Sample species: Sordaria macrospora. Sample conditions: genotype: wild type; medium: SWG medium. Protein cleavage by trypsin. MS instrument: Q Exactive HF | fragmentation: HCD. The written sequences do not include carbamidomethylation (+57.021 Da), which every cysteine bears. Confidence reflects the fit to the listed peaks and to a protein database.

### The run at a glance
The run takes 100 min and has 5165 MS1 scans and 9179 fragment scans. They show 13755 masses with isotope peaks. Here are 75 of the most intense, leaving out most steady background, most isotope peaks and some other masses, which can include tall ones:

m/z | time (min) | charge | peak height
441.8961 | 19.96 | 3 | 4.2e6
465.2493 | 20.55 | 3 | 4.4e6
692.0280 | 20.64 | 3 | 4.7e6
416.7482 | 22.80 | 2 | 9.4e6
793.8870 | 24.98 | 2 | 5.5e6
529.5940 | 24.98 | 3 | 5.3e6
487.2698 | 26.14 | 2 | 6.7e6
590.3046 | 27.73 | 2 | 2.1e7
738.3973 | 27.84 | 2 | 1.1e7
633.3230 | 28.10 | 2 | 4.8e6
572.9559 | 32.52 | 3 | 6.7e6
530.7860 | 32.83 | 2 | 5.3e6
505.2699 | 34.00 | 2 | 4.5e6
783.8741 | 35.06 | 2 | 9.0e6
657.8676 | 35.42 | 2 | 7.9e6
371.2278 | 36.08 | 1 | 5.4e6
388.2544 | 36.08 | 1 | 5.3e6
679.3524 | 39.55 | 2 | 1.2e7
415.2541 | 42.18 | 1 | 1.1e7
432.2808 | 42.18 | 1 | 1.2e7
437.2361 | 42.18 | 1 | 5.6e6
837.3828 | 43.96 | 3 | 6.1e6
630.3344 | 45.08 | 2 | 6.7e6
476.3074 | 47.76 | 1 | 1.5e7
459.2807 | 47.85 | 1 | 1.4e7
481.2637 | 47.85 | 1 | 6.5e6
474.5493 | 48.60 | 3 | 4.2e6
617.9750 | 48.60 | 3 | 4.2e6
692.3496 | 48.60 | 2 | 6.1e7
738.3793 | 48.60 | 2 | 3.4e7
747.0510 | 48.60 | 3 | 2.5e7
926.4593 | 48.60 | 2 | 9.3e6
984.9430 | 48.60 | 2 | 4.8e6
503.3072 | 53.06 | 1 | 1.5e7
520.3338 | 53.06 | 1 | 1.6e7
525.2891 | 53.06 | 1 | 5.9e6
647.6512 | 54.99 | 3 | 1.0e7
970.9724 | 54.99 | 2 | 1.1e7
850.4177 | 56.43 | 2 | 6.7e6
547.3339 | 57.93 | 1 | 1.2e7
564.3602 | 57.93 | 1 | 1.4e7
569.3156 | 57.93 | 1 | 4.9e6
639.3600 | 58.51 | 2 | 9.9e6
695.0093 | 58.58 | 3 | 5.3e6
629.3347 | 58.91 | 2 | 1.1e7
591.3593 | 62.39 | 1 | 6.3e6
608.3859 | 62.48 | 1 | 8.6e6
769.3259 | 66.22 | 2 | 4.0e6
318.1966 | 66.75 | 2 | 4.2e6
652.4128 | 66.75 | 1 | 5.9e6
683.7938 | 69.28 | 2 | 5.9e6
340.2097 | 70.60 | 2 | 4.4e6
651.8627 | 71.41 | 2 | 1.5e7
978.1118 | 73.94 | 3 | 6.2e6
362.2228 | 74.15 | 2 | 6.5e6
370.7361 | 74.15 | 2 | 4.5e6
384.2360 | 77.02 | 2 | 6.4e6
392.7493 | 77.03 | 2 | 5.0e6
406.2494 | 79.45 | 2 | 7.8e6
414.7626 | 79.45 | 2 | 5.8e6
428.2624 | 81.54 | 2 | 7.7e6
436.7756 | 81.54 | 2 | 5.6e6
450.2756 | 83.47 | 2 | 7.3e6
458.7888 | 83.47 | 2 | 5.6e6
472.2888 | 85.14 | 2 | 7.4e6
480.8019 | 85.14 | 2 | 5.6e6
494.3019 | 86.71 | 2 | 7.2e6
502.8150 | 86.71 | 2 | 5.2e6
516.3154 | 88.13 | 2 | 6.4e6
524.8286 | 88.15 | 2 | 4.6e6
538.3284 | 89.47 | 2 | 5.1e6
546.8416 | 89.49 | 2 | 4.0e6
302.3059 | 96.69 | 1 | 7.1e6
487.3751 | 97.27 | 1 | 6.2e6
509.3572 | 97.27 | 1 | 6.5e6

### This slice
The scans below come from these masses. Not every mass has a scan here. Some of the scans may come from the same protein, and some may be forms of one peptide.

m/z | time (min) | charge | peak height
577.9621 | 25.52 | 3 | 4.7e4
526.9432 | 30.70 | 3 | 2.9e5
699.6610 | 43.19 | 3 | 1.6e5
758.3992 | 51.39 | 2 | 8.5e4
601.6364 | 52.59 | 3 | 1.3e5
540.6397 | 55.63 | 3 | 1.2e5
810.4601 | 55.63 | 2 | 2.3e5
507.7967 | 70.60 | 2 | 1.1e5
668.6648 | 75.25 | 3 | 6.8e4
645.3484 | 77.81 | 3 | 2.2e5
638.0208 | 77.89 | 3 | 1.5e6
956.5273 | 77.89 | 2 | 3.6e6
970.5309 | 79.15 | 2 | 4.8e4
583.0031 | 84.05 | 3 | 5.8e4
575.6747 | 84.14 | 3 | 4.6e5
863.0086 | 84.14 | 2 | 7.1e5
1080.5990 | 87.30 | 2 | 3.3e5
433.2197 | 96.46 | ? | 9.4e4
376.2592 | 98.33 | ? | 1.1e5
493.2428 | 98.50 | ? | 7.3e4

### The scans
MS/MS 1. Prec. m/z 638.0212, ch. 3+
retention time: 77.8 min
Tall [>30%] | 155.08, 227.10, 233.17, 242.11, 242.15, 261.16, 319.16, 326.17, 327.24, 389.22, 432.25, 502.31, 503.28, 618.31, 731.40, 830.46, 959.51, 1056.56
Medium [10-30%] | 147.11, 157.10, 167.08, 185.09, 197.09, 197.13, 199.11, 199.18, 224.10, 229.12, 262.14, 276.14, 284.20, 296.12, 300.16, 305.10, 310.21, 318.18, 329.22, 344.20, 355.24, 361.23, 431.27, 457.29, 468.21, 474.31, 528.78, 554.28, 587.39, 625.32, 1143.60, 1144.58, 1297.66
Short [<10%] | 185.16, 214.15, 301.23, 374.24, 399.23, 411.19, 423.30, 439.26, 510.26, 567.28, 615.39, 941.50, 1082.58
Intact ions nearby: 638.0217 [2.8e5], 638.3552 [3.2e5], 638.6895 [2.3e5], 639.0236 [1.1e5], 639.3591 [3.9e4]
What it could be:
- AGLIFIGPSPEVIDALGDK: almost certain
Protein: Pyruvate carboxylase (SMACR_05967, A0A8S8ZUM7)
Assigned peaks: {"147.11": "y1", "155.08": "internal GP", "157.10": "internal PS-28", "167.08": "internal PS-18", "185.09": "internal PS", "199.11": "internal PE-28", "214.15": "a3", "224.10": "internal GPS-18", "227.10": "internal PE", "229.12": "internal EV", "233.17": "internal IF-28", "242.11": "internal GPS", "242.15": "b3", "261.16": "internal IF", "262.14": "y2", "284.20": "internal GLI", "300.16": "internal IDA", "318.18": "internal FIG", "319.16": "y3", "326.17": "internal PEV", "327.24": "a4", "355.24": "b4", "374.24": "internal LIF", "399.23": "internal VIDA", "411.19": "internal PSPE", "431.27": "internal GLIF", "432.25": "y4", "439.26": "internal PEVI", "474.31": "a5", "502.31": "b5", "503.28": "y5", "510.26": "internal PSPEV", "528.78": "y10^2+", "554.28": "internal PEVID", "587.39": "a6", "615.39": "b6", "618.31": "y6", "625.32": "internal PEVIDA", "731.40": "y7", "830.46": "y8", "941.50": "y9-18", "959.51": "y9", "1056.56": "y10", "1082.58": "b11", "1143.60": "y11", "1297.66": "y13"}

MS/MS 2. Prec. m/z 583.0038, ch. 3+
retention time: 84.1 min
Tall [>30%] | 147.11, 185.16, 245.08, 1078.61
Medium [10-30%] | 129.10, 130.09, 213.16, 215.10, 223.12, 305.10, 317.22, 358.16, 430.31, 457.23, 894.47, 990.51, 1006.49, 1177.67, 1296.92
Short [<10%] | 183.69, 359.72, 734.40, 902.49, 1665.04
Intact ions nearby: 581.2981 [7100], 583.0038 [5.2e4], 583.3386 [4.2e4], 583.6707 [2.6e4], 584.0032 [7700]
What it could be:
- LVDELVALDIDVLGIK with a sodium ion in place of a proton (+21.982 Da); the site is not settled: highly likely
Protein: Pyruvate carboxylase (SMACR_05967, A0A8S8ZUM7)
Assigned peaks: {"129.10": "y1-18", "130.09": "y1-17", "147.11": "y1", "185.16": "a2", "213.16": "b2", "215.10": "internal VD", "245.08": "internal DE", "317.22": "y3", "358.16": "internal DEL", "430.31": "y4", "457.23": "b4", "990.51": "b9", "1078.61": "y10", "1177.67": "y11"}

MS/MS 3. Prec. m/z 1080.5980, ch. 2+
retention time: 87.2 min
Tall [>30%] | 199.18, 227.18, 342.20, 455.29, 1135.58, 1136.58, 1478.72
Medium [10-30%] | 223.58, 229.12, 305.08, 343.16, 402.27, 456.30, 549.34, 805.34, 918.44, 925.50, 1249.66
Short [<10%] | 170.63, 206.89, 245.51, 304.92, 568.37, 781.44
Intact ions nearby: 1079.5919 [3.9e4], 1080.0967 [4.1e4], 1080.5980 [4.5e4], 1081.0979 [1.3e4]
What it could be: not identified

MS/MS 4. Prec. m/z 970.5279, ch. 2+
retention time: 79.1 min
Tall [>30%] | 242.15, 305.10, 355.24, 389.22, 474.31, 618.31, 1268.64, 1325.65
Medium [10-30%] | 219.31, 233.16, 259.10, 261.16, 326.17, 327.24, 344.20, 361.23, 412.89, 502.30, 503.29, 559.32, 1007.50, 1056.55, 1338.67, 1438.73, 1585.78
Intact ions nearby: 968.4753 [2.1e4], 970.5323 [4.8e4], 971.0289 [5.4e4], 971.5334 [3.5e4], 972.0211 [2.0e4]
What it could be:
- AGLIFIGPS[Formyl]PEVIDALGDK: about even
Protein: Pyruvate carboxylase (SMACR_05967, A0A8S8ZUM7), if the peptide is right
Assigned peaks: {"233.16": "internal IF-28", "242.15": "b3", "261.16": "internal IF", "326.17": "internal PEV", "327.24": "a4", "355.24": "b4", "474.31": "a5", "502.30": "b5", "503.29": "y5", "618.31": "y6", "1056.55": "y10", "1268.64": "y12", "1325.65": "y13", "1438.73": "y14"}

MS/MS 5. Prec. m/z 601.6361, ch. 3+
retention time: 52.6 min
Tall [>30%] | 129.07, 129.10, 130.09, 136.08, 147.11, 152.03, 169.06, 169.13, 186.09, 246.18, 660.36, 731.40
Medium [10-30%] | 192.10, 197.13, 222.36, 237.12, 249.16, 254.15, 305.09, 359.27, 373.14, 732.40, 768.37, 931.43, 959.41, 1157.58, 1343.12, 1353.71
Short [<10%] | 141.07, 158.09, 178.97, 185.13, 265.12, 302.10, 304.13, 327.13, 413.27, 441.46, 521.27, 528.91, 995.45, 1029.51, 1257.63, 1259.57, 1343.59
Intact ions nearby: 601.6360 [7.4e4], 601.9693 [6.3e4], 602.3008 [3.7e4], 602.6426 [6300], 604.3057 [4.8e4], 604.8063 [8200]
What it could be: no peptide assigned

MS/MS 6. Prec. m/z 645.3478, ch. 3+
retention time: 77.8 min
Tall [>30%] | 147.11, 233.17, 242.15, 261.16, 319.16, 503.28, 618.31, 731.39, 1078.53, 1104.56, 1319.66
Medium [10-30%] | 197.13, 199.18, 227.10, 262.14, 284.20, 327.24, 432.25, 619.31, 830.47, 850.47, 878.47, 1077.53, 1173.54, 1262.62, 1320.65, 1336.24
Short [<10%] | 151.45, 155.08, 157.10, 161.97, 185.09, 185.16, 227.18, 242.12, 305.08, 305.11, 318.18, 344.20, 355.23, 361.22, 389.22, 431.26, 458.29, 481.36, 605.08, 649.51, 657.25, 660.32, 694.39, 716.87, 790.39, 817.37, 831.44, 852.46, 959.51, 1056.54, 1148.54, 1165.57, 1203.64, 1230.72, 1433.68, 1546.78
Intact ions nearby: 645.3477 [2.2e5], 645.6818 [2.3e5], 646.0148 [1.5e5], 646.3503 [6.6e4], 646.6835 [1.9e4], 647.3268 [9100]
What it could be: no peptide assigned

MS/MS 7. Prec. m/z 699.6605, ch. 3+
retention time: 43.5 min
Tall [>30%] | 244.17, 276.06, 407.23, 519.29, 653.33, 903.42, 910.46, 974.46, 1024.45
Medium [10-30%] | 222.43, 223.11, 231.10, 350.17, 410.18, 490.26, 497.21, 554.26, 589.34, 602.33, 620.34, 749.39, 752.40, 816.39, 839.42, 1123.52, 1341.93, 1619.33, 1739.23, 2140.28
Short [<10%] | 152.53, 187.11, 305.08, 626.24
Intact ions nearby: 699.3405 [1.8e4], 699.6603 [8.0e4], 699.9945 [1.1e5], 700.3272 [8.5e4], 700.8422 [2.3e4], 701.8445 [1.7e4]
What it could be:
- KFGSVTECDVASYVM[Oxidation]YPK: almost certain
Protein: Pyruvate carboxylase (SMACR_05967, A0A8S8ZUM7)
Assigned peaks: {"187.11": "internal SV", "231.10": "internal TE", "244.17": "y2", "276.06": "internal CD", "407.23": "y3", "410.18": "internal YVM[Oxidation]", "490.26": "y4-64", "497.21": "internal SYVM[Oxidation]", "519.29": "b5", "554.26": "y4", "589.34": "y5-64", "602.33": "b6-18", "620.34": "b6", "653.33": "y5", "749.39": "b7", "752.40": "y6-64", "816.39": "y6", "839.42": "y7-64", "903.42": "y7", "910.46": "y8-64", "974.46": "y8", "1024.45": "b9", "1123.52": "b10"}

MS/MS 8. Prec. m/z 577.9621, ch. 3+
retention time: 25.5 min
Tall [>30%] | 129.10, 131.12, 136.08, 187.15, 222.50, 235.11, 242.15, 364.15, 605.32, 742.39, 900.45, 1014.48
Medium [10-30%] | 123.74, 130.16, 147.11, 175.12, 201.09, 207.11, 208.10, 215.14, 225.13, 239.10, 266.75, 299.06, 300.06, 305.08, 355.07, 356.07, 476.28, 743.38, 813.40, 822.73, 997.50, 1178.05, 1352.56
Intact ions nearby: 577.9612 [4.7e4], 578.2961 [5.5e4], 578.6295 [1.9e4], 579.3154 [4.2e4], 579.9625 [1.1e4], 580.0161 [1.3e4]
What it could be:
- LQYAEINSAHETLSR: almost certain
Protein: GTPase-activating protein GYP5 (SMACR_06265, A0A8S8ZK03)
Assigned peaks: {"136.08": "imm(Y)", "175.12": "y1", "225.13": "b2-17", "242.15": "b2", "364.15": "internal YAE", "476.28": "y4", "605.32": "y5", "742.39": "y6", "900.45": "y8", "1014.48": "y9"}

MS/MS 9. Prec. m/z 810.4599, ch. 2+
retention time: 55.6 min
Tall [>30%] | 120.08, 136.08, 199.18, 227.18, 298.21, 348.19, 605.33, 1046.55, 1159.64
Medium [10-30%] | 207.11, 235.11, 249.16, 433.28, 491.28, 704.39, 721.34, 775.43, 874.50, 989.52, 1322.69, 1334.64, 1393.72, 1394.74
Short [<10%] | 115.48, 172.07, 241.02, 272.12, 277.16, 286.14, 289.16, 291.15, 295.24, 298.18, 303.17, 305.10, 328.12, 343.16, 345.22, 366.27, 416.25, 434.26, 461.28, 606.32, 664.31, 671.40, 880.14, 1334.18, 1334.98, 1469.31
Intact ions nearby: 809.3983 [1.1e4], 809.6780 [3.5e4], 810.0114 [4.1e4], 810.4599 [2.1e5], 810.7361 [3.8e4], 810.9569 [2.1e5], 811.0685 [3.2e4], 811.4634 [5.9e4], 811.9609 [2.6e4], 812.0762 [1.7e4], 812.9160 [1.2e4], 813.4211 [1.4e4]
What it could be:
- LLAYLGDVAVNGSSIK: almost certain
Protein: Pyruvate carboxylase (SMACR_05967, A0A8S8ZUM7)
Assigned peaks: {"136.08": "imm(Y)", "172.07": "internal NG", "199.18": "a2", "207.11": "internal AY-28", "227.18": "b2", "235.11": "internal AY", "249.16": "internal YL-28", "272.12": "internal GDV", "277.16": "internal YL", "286.14": "internal LGD", "298.21": "b3", "343.16": "internal GDVA", "348.19": "internal LAY", "416.25": "y4-18", "433.28": "a4", "434.26": "y4", "461.28": "b4", "491.28": "y5", "605.33": "y6", "704.39": "y7", "775.43": "y8", "874.50": "y9", "989.52": "y10", "1046.55": "y11", "1159.64": "y12", "1322.69": "y13", "1393.72": "y14"}

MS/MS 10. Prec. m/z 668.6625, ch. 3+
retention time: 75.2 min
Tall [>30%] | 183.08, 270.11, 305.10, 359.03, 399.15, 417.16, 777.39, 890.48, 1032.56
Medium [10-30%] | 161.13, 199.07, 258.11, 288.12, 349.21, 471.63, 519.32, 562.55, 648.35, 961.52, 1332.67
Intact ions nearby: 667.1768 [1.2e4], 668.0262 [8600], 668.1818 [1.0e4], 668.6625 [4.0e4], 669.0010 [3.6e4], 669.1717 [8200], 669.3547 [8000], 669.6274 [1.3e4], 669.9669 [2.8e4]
What it could be:
- [Acetyl]-SASEVQEGAAAALEEVATTK: highly likely
Protein: GTPase-activating protein GYP5 (SMACR_06265, A0A8S8ZK03)
Assigned peaks: {"183.08": "b2-18", "258.11": "internal QE", "270.11": "b3-18", "288.12": "b3", "349.21": "y3", "399.15": "b4-18", "417.16": "b4", "648.35": "y6", "777.39": "y7", "890.48": "y8", "961.52": "y9", "1032.56": "y10"}

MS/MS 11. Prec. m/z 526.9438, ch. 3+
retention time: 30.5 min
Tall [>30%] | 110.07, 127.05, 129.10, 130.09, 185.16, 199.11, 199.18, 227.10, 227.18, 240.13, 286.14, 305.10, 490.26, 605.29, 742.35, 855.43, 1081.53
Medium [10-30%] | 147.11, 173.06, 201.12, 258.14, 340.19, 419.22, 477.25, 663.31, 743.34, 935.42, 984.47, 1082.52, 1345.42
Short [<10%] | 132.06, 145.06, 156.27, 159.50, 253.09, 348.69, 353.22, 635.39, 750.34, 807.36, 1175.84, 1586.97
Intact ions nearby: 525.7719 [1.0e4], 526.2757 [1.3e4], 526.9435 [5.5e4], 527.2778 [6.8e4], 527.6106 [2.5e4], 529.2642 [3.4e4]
What it could be:
- GDIIVPELHDASGQK: almost certain
Protein: Pyruvate carboxylase (SMACR_05967, A0A8S8ZUM7)
Assigned peaks: {"110.07": "imm(H)", "129.10": "y1-18", "130.09": "y1-17", "145.06": "a2", "147.11": "y1", "173.06": "b2", "199.11": "internal PE-28", "199.18": "internal II-28", "227.10": "internal PE", "227.18": "internal II", "253.09": "internal HD", "258.14": "a3", "286.14": "b3", "340.19": "internal PEL", "419.22": "y4", "477.25": "internal PELH", "490.26": "y5", "605.29": "y6", "663.31": "internal PELHDA", "742.35": "y7", "855.43": "y8", "984.47": "y9", "1081.53": "y10"}

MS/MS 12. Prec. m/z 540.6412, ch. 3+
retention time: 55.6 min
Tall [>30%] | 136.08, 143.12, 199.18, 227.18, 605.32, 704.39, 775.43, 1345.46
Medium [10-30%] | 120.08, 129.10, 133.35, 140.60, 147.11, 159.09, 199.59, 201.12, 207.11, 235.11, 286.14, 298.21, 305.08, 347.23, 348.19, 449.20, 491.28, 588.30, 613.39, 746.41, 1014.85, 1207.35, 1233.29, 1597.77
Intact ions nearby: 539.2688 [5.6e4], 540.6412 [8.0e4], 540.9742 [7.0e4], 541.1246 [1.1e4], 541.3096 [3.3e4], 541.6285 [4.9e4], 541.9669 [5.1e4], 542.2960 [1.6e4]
The same neutral mass as scan 9, in a different charge state and at about the same time. Shared peaks include that scan's b2, b3, y5, y6, y7 and y8.
What it could be:
- LLAYLGDVAVNGSSIK: almost certain
Protein: Pyruvate carboxylase (SMACR_05967, A0A8S8ZUM7)
Assigned peaks: {"129.10": "y1-18", "136.08": "imm(Y)", "147.11": "y1", "199.18": "a2", "201.12": "internal SI", "207.11": "internal AY-28", "227.18": "b2", "235.11": "internal AY", "286.14": "internal LGD", "298.21": "b3", "347.23": "y3", "348.19": "internal LAY", "491.28": "y5", "588.30": "y6-17", "605.32": "y6", "704.39": "y7", "746.41": "b7", "775.43": "y8"}

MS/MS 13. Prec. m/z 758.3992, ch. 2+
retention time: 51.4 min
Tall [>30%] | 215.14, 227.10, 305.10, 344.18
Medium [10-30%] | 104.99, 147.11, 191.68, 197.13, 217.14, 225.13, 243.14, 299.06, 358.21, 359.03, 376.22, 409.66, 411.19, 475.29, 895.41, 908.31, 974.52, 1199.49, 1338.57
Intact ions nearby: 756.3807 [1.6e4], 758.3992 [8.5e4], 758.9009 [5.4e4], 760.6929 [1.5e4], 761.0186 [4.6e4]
What it could be:
- ELADLEEQLVQTK: highly likely
Protein: GTPase-activating protein GYP5 (SMACR_06265, A0A8S8ZK03)
Assigned peaks: {"147.11": "y1", "215.14": "a2", "225.13": "b2-18", "243.14": "b2", "358.21": "y3-18", "376.22": "y3", "411.19": "b4-18", "475.29": "y4", "974.52": "y8"}

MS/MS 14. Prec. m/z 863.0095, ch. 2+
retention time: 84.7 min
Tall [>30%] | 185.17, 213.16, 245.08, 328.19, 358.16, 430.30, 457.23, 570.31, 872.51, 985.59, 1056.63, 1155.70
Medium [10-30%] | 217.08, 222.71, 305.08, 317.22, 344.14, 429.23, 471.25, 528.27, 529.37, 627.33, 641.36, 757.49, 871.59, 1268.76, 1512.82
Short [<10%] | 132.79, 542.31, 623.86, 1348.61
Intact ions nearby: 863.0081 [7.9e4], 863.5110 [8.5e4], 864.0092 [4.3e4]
Relative to scan 2, the neutral mass is about 21.99 Da lighter. The peaks in common include that scan's b2, b4, y3 and y4. Shifted by that mass: scan 2's y10 to 1056.63, y11 to 1155.70.
What it could be:
- LVDELVALDIDVLGIK: almost certain
Protein: Pyruvate carboxylase (SMACR_05967, A0A8S8ZUM7)
Assigned peaks: {"185.17": "a2", "213.16": "b2", "217.08": "internal DE-28", "245.08": "internal DE", "317.22": "y3", "328.19": "b3", "344.14": "internal VDE", "358.16": "internal DEL", "429.23": "a4", "430.30": "y4", "457.23": "b4", "529.37": "y5", "542.31": "a5", "570.31": "b5", "757.49": "y7", "872.51": "y8", "985.59": "y9", "1056.63": "y10", "1155.70": "y11", "1268.76": "y12", "1512.82": "y14"}

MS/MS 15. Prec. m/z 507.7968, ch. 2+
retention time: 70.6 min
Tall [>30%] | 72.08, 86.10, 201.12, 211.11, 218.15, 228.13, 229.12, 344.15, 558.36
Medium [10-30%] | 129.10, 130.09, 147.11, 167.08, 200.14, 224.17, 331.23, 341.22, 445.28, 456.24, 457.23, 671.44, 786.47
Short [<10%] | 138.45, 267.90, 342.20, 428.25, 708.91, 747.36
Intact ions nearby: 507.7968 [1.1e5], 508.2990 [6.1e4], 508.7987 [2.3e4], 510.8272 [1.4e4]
What it could be:
- [Formyl]-TVDLLNIAK: highly likely
Protein: Pyruvate carboxylase (SMACR_05967, A0A8S8ZUM7)
Assigned peaks: {"72.08": "imm(V)", "86.10": "imm(L/I)", "129.10": "y1-18", "130.09": "y1-17", "147.11": "y1", "200.14": "y2-18", "201.12": "a2", "211.11": "b2-18", "218.15": "y2", "228.13": "internal LN", "229.12": "b2", "331.23": "y3", "341.22": "internal LLN", "342.20": "internal DLL", "344.15": "b3", "428.25": "y4-17", "445.28": "y4", "457.23": "b4", "558.36": "y5", "671.44": "y6", "786.47": "y7"}

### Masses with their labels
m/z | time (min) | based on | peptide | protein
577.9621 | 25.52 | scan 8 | LQYAEINSAHETLSR | GTPase-activating protein GYP5 (A0A8S8ZK03)
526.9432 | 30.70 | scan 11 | GDIIVPELHDASGQK | Pyruvate carboxylase (A0A8S8ZUM7)
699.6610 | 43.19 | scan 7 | KFGSVTECDVASYVM[Oxidation]YPK | Pyruvate carboxylase (A0A8S8ZUM7)
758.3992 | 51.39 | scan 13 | ELADLEEQLVQTK | GTPase-activating protein GYP5 (A0A8S8ZK03)
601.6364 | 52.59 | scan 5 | unlabelled | -
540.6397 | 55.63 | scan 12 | LLAYLGDVAVNGSSIK | Pyruvate carboxylase (A0A8S8ZUM7)
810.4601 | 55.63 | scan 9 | LLAYLGDVAVNGSSIK | Pyruvate carboxylase (A0A8S8ZUM7)
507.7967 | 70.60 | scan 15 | [Formyl]-TVDLLNIAK | Pyruvate carboxylase (A0A8S8ZUM7)
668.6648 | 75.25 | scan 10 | [Acetyl]-SASEVQEGAAAALEEVATTK | GTPase-activating protein GYP5 (A0A8S8ZK03)
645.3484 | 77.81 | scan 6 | unlabelled | -
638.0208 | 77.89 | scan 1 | AGLIFIGPSPEVIDALGDK | Pyruvate carboxylase (A0A8S8ZUM7)
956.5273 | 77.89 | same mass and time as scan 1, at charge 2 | AGLIFIGPSPEVIDALGDK | Pyruvate carboxylase (A0A8S8ZUM7)
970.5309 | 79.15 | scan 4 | AGLIFIGPS[Formyl]PEVIDALGDK (only a guess) | Pyruvate carboxylase (A0A8S8ZUM7), if the peptide is right
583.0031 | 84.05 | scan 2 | LVDELVALDIDVLGIK plus a sodium ion in place of a proton (+21.982 Da), site not determined | Pyruvate carboxylase (A0A8S8ZUM7)
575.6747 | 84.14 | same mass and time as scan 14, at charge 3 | LVDELVALDIDVLGIK | Pyruvate carboxylase (A0A8S8ZUM7)
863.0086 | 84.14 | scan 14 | LVDELVALDIDVLGIK | Pyruvate carboxylase (A0A8S8ZUM7)
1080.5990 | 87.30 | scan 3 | unlabelled | -
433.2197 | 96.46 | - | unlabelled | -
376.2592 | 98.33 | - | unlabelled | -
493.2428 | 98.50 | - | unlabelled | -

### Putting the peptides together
- Scans 1, 2, 7, 9, 11, 12, 14 and 15: 6 peptides of Pyruvate carboxylase (SMACR_05967, A0A8S8ZUM7). These scans cover residues 121-139, 464-479, 489-503, 557-565, 698-713 and 967-984 of its 1153 residues. Scan 4 may belong here too.
- Scans 8, 10 and 13: 3 peptides of GTPase-activating protein GYP5 (SMACR_06265, A0A8S8ZK03). These scans cover residues 2-21 and 884-911 of its 923 residues.